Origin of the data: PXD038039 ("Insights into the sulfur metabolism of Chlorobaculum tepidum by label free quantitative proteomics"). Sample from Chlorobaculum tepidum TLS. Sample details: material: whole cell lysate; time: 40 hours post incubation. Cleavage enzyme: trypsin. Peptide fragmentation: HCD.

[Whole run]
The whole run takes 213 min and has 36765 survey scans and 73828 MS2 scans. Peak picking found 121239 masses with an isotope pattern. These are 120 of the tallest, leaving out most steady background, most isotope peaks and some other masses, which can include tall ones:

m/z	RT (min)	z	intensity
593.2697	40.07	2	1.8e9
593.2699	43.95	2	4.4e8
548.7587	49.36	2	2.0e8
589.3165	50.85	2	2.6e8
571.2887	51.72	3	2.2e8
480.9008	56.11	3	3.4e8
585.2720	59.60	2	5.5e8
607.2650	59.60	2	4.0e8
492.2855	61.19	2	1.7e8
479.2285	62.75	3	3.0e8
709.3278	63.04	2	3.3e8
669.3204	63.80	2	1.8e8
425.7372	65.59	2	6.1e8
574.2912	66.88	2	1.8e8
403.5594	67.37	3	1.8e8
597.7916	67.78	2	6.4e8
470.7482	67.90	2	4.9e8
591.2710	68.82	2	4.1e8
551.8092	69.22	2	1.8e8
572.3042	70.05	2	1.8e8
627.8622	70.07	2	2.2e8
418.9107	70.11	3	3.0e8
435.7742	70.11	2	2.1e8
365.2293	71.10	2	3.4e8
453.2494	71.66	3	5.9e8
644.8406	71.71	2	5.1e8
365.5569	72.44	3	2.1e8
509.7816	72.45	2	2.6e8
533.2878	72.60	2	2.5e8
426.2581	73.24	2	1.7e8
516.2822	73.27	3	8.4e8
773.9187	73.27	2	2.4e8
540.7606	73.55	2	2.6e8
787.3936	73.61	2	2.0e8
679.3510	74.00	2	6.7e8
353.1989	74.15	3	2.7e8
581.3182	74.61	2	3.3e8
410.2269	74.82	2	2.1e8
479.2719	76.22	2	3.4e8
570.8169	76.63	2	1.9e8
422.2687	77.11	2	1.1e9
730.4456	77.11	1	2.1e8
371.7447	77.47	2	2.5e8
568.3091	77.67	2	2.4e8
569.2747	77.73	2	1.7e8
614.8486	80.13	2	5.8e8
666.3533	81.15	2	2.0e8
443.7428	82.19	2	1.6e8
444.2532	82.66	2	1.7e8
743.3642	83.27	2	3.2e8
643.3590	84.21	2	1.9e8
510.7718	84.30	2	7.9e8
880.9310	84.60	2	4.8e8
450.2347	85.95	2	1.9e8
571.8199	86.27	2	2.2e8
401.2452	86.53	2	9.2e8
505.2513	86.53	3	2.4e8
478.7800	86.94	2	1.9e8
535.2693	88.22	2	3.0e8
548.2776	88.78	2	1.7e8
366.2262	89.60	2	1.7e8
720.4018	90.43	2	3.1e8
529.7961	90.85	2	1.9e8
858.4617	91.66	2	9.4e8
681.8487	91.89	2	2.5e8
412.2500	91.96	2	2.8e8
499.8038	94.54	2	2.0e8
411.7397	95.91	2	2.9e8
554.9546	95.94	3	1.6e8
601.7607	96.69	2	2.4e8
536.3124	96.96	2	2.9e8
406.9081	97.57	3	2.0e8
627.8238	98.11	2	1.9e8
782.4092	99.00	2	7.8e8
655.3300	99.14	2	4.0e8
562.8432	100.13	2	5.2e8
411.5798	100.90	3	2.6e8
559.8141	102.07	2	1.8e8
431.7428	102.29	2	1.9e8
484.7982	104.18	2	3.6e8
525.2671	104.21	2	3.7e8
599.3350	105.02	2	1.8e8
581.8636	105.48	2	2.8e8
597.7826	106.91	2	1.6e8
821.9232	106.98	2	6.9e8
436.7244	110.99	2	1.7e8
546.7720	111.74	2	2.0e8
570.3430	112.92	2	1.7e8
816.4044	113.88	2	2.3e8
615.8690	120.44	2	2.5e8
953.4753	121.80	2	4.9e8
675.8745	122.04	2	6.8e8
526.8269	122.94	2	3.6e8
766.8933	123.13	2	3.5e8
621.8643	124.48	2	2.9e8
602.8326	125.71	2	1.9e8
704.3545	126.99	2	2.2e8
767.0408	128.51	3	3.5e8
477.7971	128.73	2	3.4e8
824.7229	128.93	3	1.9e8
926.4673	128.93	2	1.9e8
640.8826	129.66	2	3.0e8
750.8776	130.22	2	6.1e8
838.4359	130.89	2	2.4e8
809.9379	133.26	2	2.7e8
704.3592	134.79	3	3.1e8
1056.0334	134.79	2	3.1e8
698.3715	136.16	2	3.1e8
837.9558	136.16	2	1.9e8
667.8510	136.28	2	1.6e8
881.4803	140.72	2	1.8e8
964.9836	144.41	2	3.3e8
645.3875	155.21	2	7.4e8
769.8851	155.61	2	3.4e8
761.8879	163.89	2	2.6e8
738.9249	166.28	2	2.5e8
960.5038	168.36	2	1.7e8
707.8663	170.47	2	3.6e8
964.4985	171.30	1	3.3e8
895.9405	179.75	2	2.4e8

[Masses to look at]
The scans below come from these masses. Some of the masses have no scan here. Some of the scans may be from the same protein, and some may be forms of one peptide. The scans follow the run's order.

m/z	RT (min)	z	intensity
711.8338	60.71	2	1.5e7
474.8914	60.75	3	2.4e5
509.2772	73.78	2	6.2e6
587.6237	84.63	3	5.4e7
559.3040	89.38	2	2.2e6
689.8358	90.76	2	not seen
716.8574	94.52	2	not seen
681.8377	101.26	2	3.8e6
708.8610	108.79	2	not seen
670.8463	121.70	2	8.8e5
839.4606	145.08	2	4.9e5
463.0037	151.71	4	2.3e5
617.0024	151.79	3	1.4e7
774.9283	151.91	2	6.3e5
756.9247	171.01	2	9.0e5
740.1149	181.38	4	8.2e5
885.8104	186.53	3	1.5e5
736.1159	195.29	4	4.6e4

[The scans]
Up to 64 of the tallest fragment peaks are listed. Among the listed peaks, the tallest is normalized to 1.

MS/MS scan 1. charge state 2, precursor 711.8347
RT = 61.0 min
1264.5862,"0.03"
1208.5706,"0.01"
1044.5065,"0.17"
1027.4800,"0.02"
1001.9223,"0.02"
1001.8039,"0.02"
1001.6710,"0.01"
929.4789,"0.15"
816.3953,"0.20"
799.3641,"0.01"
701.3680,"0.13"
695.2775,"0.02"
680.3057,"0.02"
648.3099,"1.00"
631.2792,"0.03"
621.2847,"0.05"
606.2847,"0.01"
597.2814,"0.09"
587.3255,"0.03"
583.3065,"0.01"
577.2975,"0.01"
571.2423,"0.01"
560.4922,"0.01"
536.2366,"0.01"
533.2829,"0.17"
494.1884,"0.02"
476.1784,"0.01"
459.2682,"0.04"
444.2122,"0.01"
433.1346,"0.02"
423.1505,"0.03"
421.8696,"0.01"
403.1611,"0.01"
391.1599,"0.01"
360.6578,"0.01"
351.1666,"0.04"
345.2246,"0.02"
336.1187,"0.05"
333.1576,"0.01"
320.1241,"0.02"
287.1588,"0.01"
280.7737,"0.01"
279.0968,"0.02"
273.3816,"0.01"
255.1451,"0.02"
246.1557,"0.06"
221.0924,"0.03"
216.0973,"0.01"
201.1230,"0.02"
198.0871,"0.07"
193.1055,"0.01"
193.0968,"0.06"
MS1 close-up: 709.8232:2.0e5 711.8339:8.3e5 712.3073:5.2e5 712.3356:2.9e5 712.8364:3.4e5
Candidate: ASGYDLDNQNVAR, 99%
Protein: 6-phosphogluconate dehydrogenase, decarboxylating, putative (CT1874, Q8KBB5)
Fragment annotation:
- y2, 246.1557
- y3, 345.2246
- y4, 459.2682
- y5, 587.3255
- y6, 701.3680
- y7, 816.3953
- y8, 929.4789
- y9, 1044.5065
- y11, 1264.5862
- b3, 216.0973
- b5, 494.1884
- y7-NH3, 799.3641
- y9-NH3, 1027.4800
- b3-H2O, 198.0871
- b5-H2O, 476.1784
- GYD internal, 336.1187
- SGYD internal, 423.1505

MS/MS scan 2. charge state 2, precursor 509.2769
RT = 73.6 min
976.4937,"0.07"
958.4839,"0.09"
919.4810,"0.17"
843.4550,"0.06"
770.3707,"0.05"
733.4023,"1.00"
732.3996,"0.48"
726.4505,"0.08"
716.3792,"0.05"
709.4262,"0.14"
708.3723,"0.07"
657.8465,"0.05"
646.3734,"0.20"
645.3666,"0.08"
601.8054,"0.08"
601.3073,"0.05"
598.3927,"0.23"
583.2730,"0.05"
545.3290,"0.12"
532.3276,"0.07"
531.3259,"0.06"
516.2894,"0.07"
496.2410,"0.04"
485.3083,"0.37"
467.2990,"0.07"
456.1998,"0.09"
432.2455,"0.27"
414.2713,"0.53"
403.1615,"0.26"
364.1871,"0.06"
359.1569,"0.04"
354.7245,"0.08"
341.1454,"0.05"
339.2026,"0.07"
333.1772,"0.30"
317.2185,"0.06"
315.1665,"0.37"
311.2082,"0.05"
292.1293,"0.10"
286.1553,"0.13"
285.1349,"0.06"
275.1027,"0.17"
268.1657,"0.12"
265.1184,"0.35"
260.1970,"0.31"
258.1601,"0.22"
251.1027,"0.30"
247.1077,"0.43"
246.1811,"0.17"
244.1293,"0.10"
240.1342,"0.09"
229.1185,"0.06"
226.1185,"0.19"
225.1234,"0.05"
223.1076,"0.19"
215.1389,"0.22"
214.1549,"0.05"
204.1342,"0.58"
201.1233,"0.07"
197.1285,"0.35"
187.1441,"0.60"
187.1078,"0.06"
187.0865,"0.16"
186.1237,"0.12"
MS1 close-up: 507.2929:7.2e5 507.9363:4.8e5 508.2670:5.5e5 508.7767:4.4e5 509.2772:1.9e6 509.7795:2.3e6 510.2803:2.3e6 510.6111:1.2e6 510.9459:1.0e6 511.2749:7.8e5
Candidate: VWSNGSVIR, 90%
Protein: 6-phosphogluconate dehydrogenase, decarboxylating, putative (CT1874, Q8KBB5)
Fragment annotation:
- y5, 531.3259
- y6, 645.3666
- y7, 732.3996
- b2, 286.1553
- a2, 258.1601
Another precursor seems to contribute: EYQIAPAVK/2 at m/z 509.78, with y2 246.1811, y3 317.2185, y4 414.2713, y5 485.3083, y6 598.3927, y7 726.4505

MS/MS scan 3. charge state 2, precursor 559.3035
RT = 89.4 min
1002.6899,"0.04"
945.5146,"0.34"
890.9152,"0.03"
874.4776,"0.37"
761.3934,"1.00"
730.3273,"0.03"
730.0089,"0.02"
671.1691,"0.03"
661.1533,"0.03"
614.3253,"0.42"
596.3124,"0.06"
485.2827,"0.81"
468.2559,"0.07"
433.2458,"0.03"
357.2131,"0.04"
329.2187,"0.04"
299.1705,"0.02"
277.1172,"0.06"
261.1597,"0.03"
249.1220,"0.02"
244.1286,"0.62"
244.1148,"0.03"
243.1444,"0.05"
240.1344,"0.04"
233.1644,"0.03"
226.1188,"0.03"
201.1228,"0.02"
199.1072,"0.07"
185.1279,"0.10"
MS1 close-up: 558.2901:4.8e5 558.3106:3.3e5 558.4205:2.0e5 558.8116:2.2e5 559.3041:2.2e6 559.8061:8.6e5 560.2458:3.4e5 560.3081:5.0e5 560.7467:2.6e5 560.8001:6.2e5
Candidate: TAALFEPAAAR, 99%
Protein: histidine kinase (CT0658, Q8KEM9)
Fragment annotation:
- y5, 485.2827
- y5^2, 243.1444
- y6, 614.3253
- y7, 761.3934
- y8, 874.4776
- y9, 945.5146
- b3, 244.1286
- b4, 357.2131
- y5-NH3, 468.2559
- y6-H2O, 596.3124
- b3-H2O, 226.1188
- a4, 329.2187
- AL internal, 185.1279
- LF-CO internal, 233.1644
- PAA internal, 240.1344
- FE-CO internal, 249.1220
- LF internal, 261.1597
- FE internal, 277.1172

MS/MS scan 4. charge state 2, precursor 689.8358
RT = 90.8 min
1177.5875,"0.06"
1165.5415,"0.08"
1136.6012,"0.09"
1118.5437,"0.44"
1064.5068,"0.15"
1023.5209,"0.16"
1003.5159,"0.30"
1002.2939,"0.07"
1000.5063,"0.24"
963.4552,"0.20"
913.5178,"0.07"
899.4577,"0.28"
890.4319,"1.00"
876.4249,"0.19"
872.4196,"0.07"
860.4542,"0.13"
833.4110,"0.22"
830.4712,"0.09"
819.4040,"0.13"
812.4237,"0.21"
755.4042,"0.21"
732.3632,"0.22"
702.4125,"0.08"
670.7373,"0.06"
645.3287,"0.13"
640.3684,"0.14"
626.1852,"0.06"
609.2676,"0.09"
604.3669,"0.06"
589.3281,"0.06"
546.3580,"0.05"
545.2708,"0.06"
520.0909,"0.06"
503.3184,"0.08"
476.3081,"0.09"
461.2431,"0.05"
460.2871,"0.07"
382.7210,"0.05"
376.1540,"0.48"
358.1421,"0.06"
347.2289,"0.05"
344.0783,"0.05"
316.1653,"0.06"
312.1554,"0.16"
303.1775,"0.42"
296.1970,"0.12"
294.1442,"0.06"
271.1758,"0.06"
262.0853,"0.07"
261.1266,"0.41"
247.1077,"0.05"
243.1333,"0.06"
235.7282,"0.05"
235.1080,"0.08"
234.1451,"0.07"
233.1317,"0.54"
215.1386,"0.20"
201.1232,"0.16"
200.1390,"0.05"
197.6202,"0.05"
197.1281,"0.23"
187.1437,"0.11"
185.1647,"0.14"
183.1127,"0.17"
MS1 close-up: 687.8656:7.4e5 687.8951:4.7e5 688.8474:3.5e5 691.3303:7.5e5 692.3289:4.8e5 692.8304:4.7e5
Candidate: M[Oxidation]LDIGTSGGLDGAR, 99%
Protein: 6-phosphogluconate dehydrogenase, decarboxylating, putative (CT1874, Q8KBB5)
Fragment annotation:
- y3, 303.1775
- y7, 645.3287
- y8, 732.3632
- y9, 833.4110
- y10, 890.4319
- y11, 1003.5159
- y12, 1118.5437
- b2, 261.1266
- b3, 376.1540
- y10-H2O, 872.4196
- b2-CH4SO, 197.1281
- b3-CH4SO, 312.1554
- b3-H2O, 358.1421
- a2, 233.1317
Another precursor seems to contribute: VTLTSGPLSEAM[Oxidation]R/2 at m/z 689.36, with b2 201.1232, y5 609.2676, y7 819.4040, y8 876.4249, y9 963.4552, y10 1064.5068, y11 1177.5875

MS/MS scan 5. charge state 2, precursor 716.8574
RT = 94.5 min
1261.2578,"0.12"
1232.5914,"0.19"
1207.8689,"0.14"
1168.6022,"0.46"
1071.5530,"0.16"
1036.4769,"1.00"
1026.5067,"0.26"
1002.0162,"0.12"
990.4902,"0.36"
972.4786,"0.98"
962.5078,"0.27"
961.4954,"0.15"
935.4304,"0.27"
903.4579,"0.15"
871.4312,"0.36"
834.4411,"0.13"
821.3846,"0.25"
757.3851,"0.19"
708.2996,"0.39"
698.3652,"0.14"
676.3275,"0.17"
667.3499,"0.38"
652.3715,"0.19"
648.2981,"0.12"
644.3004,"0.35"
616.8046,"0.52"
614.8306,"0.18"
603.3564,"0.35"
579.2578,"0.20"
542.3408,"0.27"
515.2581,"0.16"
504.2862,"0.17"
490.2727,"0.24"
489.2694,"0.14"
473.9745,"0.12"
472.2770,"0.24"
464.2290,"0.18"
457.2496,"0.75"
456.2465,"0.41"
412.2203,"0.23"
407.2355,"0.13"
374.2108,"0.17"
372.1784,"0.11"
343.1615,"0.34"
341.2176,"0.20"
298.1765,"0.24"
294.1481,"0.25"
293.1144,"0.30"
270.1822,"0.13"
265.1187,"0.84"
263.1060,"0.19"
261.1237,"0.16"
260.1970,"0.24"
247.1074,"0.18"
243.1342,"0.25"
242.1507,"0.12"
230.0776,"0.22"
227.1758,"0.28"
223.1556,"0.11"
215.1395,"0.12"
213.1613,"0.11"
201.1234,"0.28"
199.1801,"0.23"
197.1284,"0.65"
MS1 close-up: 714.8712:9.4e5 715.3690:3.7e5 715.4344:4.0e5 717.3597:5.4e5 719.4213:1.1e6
Candidate: SIPVTNIEDAAM[Oxidation]R, 99%
Protein: histidine kinase (CT0658, Q8KEM9)
Fragment annotation:
- y4, 464.2290
- y5, 579.2578
- y6, 708.2996
- y7, 821.3846
- y8, 935.4304
- y9, 1036.4769
- y11, 1232.5914
- y11^2, 616.8046
- b2, 201.1234
- b3, 298.1765
- y5-CH4SO, 515.2581
- y6-CH4SO, 644.3004
- y7-CH4SO, 757.3851
- y8-CH4SO, 871.4312
- y9-CH4SO, 972.4786
- y10-CH4SO, 1071.5530
- y11-CH4SO, 1168.6022
- a3, 270.1822
- PVTN internal, 412.2203

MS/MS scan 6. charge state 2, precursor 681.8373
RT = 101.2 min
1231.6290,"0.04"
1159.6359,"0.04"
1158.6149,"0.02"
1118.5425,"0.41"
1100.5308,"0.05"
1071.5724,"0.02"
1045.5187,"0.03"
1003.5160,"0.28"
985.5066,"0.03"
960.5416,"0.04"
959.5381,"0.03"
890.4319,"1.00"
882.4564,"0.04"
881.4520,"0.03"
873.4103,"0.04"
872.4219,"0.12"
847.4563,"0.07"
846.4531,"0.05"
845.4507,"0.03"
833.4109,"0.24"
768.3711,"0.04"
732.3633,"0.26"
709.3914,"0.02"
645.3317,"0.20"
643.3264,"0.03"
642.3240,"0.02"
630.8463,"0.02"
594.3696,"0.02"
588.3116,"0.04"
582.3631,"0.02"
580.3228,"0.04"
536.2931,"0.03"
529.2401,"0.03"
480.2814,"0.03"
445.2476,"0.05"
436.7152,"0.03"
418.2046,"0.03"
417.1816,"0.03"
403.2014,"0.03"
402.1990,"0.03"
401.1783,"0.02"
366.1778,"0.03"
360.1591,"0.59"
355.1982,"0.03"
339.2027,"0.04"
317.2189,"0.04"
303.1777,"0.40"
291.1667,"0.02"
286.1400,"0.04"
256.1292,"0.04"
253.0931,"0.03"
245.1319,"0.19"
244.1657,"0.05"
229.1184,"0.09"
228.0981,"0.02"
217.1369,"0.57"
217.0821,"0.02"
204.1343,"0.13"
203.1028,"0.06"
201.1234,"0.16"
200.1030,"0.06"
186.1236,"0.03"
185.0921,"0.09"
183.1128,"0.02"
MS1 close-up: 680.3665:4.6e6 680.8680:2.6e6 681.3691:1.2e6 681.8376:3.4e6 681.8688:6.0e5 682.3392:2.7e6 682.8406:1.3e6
Against scan 4, the neutral mass is about 16.00 Da lighter. Shared peaks include scan 4's y3, y7, y8, y9, y10, y11 and y12. Shifted by that mass: scan 4's b2 to 245.1319, b3 to 360.1591.
Candidate: MLDIGTSGGLDGAR, 99%
Protein: 6-phosphogluconate dehydrogenase, decarboxylating, putative (CT1874, Q8KBB5)
Fragment annotation:
- y3, 303.1777
- y4, 418.2046
- y6, 588.3116
- y7, 645.3317
- y8, 732.3633
- y9, 833.4109
- y10, 890.4319
- y11, 1003.5160
- y12, 1118.5425
- y13, 1231.6290
- b2, 245.1319
- b3, 360.1591
- y4-NH3, 401.1783
- y10-H2O, 872.4219
- y10-NH3, 873.4103
- y10-H2O^2, 436.7152
- y11-H2O, 985.5066
- y12-H2O, 1100.5308
- a2, 217.1369
- LD-CO internal, 201.1234
- LD internal, 229.1184
- DIG internal, 286.1400

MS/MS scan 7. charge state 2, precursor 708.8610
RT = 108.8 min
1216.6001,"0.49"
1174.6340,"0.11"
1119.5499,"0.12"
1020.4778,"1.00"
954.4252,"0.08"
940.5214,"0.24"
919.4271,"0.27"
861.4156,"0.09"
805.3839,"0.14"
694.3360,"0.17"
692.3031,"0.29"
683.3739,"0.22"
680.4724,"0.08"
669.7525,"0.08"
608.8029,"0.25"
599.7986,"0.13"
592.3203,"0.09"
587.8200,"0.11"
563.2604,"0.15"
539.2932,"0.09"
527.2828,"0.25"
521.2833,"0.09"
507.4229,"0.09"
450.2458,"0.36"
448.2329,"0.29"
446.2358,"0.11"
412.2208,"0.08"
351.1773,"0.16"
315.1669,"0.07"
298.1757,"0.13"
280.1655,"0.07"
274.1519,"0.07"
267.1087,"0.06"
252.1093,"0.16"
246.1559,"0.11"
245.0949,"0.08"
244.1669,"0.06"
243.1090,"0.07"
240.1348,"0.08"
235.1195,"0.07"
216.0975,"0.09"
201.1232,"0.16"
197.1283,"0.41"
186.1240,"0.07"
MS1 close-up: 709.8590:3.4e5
Compared with scan 5, this peptide measures about 15.99 Da lighter. Recurring here: that scan's b2 and b3. Shifted by that mass: that scan's y4 to 448.2329, y5 to 563.2604, y6 to 692.3031, y7 to 805.3839, y8 to 919.4271.
Candidate: SIPVTNIEDAAMR, 99%
Protein: histidine kinase (CT0658, Q8KEM9)
Fragment annotation:
- y4, 448.2329
- y5, 563.2604
- y6, 692.3031
- y7, 805.3839
- y8, 919.4271
- y9, 1020.4778
- y10, 1119.5499
- y11, 1216.6001
- y11^2, 608.8029
- b2, 201.1232
- b3, 298.1757
- y11-H2O^2, 599.7986
- b3-H2O, 280.1655
- PV internal, 197.1283
- TN internal, 216.0975
- VTN internal, 315.1669
- PVTN internal, 412.2208

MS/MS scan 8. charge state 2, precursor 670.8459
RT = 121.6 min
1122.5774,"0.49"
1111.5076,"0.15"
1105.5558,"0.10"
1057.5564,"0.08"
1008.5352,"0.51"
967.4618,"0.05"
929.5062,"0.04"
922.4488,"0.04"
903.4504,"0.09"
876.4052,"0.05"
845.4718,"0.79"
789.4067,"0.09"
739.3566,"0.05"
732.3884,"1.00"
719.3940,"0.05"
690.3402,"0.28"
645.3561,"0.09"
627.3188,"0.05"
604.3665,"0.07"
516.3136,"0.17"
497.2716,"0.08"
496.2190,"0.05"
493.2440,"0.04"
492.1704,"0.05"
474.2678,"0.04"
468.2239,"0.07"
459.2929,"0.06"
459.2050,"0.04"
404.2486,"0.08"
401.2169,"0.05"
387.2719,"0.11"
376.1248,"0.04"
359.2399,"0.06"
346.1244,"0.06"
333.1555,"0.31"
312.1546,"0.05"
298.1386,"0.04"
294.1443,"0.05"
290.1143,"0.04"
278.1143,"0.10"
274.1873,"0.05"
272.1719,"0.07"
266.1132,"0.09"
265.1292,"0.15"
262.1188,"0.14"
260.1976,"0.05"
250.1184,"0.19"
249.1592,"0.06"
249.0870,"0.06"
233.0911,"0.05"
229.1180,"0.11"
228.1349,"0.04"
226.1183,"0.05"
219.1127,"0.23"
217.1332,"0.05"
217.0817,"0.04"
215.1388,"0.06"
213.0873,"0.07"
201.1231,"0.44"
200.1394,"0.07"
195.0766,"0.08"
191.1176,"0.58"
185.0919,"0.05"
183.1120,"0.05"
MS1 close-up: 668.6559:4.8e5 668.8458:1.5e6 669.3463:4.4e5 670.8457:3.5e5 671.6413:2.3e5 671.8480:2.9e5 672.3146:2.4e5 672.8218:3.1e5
Candidate: AFNYLSEEIVR, 99%
Protein: histidine kinase (CT0658, Q8KEM9)
Fragment annotation:
- y2, 274.1873
- y3, 387.2719
- y4, 516.3136
- y5, 645.3561
- y6, 732.3884
- y7, 845.4718
- y8, 1008.5352
- y9, 1122.5774
- b2, 219.1127
- b3, 333.1555
- b4, 496.2190
- y9-NH3, 1105.5558
- a2, 191.1176
- a4, 468.2239
- LS-H2O internal, 183.1120
- LS internal, 201.1231
- SE internal, 217.0817
- NY-CO internal, 250.1184
- FN internal, 262.1188
- NY internal, 278.1143
- SEE internal, 346.1244
- LSEE internal, 459.2050

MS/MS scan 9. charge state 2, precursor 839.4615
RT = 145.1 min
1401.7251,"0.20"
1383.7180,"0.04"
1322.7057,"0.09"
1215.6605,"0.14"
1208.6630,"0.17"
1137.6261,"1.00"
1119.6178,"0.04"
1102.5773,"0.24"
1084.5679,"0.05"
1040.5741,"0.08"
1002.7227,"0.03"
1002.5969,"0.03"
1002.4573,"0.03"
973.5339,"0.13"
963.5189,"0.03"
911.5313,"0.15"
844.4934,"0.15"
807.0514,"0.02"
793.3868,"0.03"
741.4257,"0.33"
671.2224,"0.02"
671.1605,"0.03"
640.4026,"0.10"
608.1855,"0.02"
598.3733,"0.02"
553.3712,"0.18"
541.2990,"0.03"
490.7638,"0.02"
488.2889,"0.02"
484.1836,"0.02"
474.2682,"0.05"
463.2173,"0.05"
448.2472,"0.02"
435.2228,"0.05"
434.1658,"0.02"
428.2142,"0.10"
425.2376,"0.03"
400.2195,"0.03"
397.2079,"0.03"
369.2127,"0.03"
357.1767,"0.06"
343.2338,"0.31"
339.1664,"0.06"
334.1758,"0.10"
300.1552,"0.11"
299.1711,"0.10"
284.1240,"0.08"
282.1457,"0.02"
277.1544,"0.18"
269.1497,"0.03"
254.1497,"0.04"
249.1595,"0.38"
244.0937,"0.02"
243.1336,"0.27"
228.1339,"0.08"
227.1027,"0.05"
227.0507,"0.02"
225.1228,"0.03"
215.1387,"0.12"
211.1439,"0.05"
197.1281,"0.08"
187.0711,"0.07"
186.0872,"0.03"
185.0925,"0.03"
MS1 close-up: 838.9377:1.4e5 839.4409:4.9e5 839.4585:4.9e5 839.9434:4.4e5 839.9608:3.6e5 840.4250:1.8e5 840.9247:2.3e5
Candidate: IELNAPEGLPAVLADR, 99%
Protein: histidine kinase (CT0658, Q8KEM9)
Fragment annotation:
- y4, 474.2682
- y7, 741.4257
- y9, 911.5313
- y10, 1040.5741
- y11, 1137.6261
- y12, 1208.6630
- y13, 1322.7057
- b2, 243.1336
- b5, 541.2990
- y11-H2O, 1119.6178
- b2-H2O, 225.1228
- a2, 215.1387
- EGL-H2O internal, 282.1457
- PEG internal, 284.1240
- LNA internal, 299.1711
- EGL internal, 300.1552
- ELN-H2O internal, 339.1664
- ELN internal, 357.1767
- PEGL internal, 397.2079
- ELNA internal, 428.2142
Another precursor seems to contribute: YLGEIEEGFSPLPVK/2 at m/z 839.44, with b2 277.1544, b3 334.1758, y3 343.2338, b4 463.2173, y5 553.3712, y6 640.4026, y8 844.4934, y9 973.5339, y10 1102.5773, y11 1215.6605, y13 1401.7251

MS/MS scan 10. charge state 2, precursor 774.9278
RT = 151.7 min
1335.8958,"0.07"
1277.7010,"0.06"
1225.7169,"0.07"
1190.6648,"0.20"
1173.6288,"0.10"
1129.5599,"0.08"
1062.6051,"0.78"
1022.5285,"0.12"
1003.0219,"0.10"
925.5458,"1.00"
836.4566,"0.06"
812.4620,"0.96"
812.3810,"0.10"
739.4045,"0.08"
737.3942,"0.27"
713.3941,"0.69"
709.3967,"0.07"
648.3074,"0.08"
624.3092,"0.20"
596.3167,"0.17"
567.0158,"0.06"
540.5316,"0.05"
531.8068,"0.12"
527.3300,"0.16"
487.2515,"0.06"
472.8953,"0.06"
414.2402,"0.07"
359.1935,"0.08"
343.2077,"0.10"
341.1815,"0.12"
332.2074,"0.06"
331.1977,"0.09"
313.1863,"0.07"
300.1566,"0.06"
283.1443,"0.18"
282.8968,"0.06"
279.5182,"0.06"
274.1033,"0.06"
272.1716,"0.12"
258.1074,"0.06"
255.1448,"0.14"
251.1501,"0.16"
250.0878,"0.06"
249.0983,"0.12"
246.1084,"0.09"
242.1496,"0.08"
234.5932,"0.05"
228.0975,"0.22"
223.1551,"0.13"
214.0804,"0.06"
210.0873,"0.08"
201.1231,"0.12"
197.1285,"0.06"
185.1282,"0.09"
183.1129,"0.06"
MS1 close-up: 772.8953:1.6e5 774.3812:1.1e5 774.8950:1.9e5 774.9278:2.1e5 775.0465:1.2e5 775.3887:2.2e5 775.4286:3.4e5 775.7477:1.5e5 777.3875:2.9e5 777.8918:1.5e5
Candidate: ASSLQHLVGELAAPR, 99%
Protein: 6-phosphogluconate dehydrogenase, decarboxylating, putative (CT1874, Q8KBB5)
Fragment annotation:
- y2, 272.1716
- y3, 343.2077
- y5, 527.3300
- y7, 713.3941
- y8, 812.4620
- y9, 925.5458
- y10, 1062.6051
- y10^2, 531.8068
- y11, 1190.6648
- y14^2, 739.4045
- b3, 246.1084
- b4, 359.1935
- b5, 487.2515
- b6, 624.3092
- b7, 737.3942
- b8, 836.4566
- b10, 1022.5285
- y2-NH3, 255.1448
- y11-NH3, 1173.6288
- b3-H2O, 228.0975
- b4-H2O, 341.1815
- a4, 331.1977
- a6, 596.3167
- a7, 709.3967
- SL-H2O internal, 183.1129
- LA internal, 185.1282
- SL internal, 201.1231
- HL-CO internal, 223.1551
- LQ internal, 242.1496
- HL internal, 251.1501
- GEL internal, 300.1566

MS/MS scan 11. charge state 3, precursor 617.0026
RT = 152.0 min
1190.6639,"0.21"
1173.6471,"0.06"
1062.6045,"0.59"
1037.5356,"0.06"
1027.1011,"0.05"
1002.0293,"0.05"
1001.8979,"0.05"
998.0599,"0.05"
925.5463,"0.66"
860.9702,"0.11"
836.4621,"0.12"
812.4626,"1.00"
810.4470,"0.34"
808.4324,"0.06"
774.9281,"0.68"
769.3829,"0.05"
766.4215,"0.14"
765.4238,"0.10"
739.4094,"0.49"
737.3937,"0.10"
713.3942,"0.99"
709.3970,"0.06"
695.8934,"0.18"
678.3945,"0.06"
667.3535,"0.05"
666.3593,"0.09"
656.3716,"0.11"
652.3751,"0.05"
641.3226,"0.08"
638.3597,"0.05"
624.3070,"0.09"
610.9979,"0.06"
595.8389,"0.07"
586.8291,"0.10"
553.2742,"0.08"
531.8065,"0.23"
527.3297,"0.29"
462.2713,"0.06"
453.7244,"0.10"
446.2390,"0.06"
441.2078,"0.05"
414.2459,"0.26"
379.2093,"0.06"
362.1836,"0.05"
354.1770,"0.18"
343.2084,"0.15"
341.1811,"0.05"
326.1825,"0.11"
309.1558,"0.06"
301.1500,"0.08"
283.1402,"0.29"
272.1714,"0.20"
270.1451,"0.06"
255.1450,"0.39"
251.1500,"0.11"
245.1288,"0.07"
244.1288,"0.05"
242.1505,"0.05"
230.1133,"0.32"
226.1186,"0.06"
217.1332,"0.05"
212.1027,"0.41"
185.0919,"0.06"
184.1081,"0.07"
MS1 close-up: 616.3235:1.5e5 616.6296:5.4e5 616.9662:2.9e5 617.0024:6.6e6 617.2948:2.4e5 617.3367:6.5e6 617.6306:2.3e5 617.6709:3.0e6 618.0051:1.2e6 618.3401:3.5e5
Compared with scan 10, this peptide measures about 300.14 Da heavier. Shared peaks include scan 10's y5, y7, y8, y9, y10, y10^2, y11 and y14^2. Moved by the same mass: that scan's b7 to 1037.5356 (b11 here).
Candidate: GATAASSLQHLVGELAAPR, 99%
Protein: 6-phosphogluconate dehydrogenase, decarboxylating, putative (CT1874, Q8KBB5)
Fragment annotation:
- y2, 272.1714
- y3, 343.2084
- y4, 414.2459
- y5, 527.3297
- y6, 656.3716
- y7, 713.3942
- y8, 812.4626
- y9, 925.5463
- y10, 1062.6045
- y10^2, 531.8065
- y11, 1190.6639
- y11^2, 595.8389
- y12^2, 652.3751
- y13^2, 695.8934
- y14^2, 739.4094
- y15^2, 774.9281
- y16^2, 810.4470
- y17^2, 860.9702
- b3, 230.1133
- b4, 301.1500
- b11, 1037.5356
- y2-NH3, 255.1450
- y3-NH3, 326.1825
- y6-H2O, 638.3597
- y11-NH3, 1173.6471
- y11-H2O^2, 586.8291
- y15-NH3^2, 766.4215
- b3-H2O, 212.1027
- b4-H2O, 283.1402
- b5-H2O, 354.1770
- b6-H2O, 441.2078
- b8-H2O, 641.3226
- b9-H2O, 769.3829
- b10-H2O^2, 453.7244
- prec-H2O^3, 610.9979
- ATA-H2O internal, 226.1186
- LQ internal, 242.1505
- ATA internal, 244.1288
- HL internal, 251.1500
- LQH internal, 379.2093

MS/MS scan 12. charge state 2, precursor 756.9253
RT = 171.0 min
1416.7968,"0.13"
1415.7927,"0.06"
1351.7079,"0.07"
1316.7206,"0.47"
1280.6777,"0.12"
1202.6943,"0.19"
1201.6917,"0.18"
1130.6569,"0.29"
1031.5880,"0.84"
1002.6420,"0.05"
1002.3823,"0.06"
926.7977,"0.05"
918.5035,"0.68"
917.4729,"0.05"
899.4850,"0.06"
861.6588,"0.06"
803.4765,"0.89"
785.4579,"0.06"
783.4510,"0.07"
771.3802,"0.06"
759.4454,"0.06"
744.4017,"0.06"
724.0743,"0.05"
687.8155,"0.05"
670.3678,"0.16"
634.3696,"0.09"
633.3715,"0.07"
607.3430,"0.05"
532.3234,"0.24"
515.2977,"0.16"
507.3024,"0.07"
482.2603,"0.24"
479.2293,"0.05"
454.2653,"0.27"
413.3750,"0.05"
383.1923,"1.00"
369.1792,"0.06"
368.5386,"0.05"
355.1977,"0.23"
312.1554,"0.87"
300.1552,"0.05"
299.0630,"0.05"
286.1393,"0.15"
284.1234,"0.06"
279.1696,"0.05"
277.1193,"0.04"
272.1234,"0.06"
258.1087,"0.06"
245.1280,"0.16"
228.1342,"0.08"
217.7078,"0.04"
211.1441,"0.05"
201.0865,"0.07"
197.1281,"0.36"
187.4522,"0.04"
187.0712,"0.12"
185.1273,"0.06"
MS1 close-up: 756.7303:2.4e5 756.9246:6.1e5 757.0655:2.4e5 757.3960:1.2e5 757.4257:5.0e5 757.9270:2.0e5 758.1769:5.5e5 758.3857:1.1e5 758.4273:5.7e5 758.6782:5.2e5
Candidate: PVDAVIDGLTPFLR, 99%
Protein: 6-phosphogluconate dehydrogenase, decarboxylating, putative (CT1874, Q8KBB5)
Fragment annotation:
- y4, 532.3234
- y5, 633.3715
- y7, 803.4765
- y8, 918.5035
- y9, 1031.5880
- y10, 1130.6569
- y11, 1201.6917
- y12, 1316.7206
- y13, 1415.7927
- b2, 197.1281
- b3, 312.1554
- b4, 383.1923
- b5, 482.2603
- y4-NH3, 515.2977
- a4, 355.1977
- a5, 454.2653
- DA internal, 187.0712
- PF internal, 245.1280
- VDA internal, 286.1393
- y11 13C, 1202.6943

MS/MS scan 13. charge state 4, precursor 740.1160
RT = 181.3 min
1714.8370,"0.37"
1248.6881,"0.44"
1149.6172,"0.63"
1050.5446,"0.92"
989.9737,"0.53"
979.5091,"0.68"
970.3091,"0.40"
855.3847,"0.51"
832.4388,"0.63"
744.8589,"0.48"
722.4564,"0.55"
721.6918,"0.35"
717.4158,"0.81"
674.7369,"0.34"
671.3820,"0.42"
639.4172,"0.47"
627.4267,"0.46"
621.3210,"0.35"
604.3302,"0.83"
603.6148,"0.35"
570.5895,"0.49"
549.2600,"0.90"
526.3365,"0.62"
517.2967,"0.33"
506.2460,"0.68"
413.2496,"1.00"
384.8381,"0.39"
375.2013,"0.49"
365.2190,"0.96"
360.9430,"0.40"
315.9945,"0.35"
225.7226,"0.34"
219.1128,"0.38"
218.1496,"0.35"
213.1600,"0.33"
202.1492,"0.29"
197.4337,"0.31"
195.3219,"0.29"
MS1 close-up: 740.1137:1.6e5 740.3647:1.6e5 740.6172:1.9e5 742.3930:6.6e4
Candidate: M[Oxidation]GSNM[Oxidation]VEHLLELGHEVVAFDLSAEAVK, 90%
Protein: 6-phosphogluconate dehydrogenase, decarboxylating, putative (CT1874, Q8KBB5)
Fragment annotation:
- y5, 517.2967
- y6, 604.3302
- y7, 717.4158
- y8, 832.4388
- y9, 979.5091
- y10, 1050.5446
- y11, 1149.6172
- y12, 1248.6881
- b15^2, 855.3847
- b15^3, 570.5895
- b16^3, 603.6148
- b18^2, 989.9737

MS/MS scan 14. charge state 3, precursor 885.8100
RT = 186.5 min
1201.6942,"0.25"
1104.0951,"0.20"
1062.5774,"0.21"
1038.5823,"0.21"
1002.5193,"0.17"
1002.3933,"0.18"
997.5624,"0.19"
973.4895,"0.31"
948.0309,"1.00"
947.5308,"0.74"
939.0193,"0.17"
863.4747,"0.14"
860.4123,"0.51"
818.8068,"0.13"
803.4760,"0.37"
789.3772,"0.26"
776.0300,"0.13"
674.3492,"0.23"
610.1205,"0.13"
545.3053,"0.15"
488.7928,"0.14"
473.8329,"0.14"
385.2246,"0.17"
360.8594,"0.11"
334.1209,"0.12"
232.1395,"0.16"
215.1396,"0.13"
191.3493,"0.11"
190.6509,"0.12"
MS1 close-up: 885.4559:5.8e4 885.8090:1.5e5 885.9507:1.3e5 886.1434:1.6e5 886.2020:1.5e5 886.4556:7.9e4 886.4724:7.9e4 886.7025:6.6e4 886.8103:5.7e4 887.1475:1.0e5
Candidate: VVWM[Oxidation]MVPAGRPVDAVIDGLTPFLR, 80% / VVWMM[Oxidation]VPAGRPVDAVIDGLTPFLR, 10%
Protein: 6-phosphogluconate dehydrogenase, decarboxylating, putative (CT1874, Q8KBB5)
Fragment annotation (top candidate):
- y7, 803.4760
- y11, 1201.6942
- y16^2, 863.4747
- y18^2, 947.5308
- y20^2, 1062.5774
- b3, 385.2246
- y18-NH3^2, 939.0193
- y18^2 13C, 948.0309

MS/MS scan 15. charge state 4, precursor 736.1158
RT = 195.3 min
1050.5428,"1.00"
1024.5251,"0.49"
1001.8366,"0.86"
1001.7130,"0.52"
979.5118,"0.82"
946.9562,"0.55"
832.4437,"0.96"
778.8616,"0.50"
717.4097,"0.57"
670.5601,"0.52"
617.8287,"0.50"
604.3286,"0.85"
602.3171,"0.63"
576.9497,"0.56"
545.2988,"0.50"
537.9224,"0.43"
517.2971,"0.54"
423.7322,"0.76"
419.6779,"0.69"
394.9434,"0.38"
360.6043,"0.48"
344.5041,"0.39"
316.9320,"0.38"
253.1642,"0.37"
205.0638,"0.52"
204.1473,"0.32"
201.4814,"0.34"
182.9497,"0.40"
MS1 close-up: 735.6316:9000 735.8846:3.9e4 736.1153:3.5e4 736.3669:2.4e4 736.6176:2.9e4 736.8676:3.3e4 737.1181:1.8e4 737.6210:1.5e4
Against scan 13, the neutral mass is about 16.00 Da lighter. Recurring here: that scan's y5, y6, y7, y8, y9 and y10.
Candidate: M[Oxidation]GSNMVEHLLELGHEVVAFDLSAEAVK, 75% / MGSNM[Oxidation]VEHLLELGHEVVAFDLSAEAVK, 10%
Protein: 6-phosphogluconate dehydrogenase, decarboxylating, putative (CT1874, Q8KBB5)
Fragment annotation (top candidate):
- y5, 517.2971
- y6, 604.3286
- y7, 717.4097
- y8, 832.4437
- y9, 979.5118
- y10, 1050.5428
- b2, 205.0638

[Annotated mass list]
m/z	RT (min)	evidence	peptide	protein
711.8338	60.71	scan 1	ASGYDLDNQNVAR	6-phosphogluconate dehydrogenase, decarboxylating, putative (Q8KBB5)
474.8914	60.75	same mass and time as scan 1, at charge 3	ASGYDLDNQNVAR	6-phosphogluconate dehydrogenase, decarboxylating, putative (Q8KBB5)
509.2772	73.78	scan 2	VWSNGSVIR	6-phosphogluconate dehydrogenase, decarboxylating, putative (Q8KBB5)
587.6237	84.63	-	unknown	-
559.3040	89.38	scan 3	TAALFEPAAAR	histidine kinase (Q8KEM9)
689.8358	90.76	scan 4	M[Oxidation]LDIGTSGGLDGAR	6-phosphogluconate dehydrogenase, decarboxylating, putative (Q8KBB5)
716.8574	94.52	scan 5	SIPVTNIEDAAM[Oxidation]R	histidine kinase (Q8KEM9)
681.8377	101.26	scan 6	MLDIGTSGGLDGAR	6-phosphogluconate dehydrogenase, decarboxylating, putative (Q8KBB5)
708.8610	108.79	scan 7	SIPVTNIEDAAMR	histidine kinase (Q8KEM9)
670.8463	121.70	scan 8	AFNYLSEEIVR	histidine kinase (Q8KEM9)
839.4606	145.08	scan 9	IELNAPEGLPAVLADR	histidine kinase (Q8KEM9)
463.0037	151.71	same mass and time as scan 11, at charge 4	GATAASSLQHLVGELAAPR	6-phosphogluconate dehydrogenase, decarboxylating, putative (Q8KBB5)
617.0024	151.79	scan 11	GATAASSLQHLVGELAAPR	6-phosphogluconate dehydrogenase, decarboxylating, putative (Q8KBB5)
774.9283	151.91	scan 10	ASSLQHLVGELAAPR	6-phosphogluconate dehydrogenase, decarboxylating, putative (Q8KBB5)
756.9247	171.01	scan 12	PVDAVIDGLTPFLR	6-phosphogluconate dehydrogenase, decarboxylating, putative (Q8KBB5)
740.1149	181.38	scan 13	M[Oxidation]GSNM[Oxidation]VEHLLELGHEVVAFDLSAEAVK	6-phosphogluconate dehydrogenase, decarboxylating, putative (Q8KBB5)
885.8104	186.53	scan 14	VVWM[Oxidation]MVPAGRPVDAVIDGLTPFLR (site uncertain)	6-phosphogluconate dehydrogenase, decarboxylating, putative (Q8KBB5)
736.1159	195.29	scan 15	M[Oxidation]GSNMVEHLLELGHEVVAFDLSAEAVK (site uncertain)	6-phosphogluconate dehydrogenase, decarboxylating, putative (Q8KBB5)

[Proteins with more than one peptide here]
- Scans 1, 2, 4, 6, 10, 11, 12, 13, 14 and 15: 8 peptides of 6-phosphogluconate dehydrogenase, decarboxylating, putative (CT1874, Q8KBB5). These scans cover residues 1-27, 33-75, 105-118 and 184-205 of its 295 residues.
- Scans 3, 5, 7, 8 and 9: 4 peptides of histidine kinase (CT0658, Q8KEM9). These scans cover residues 40-50, 98-110, 257-267 and 272-287 of its 399 residues.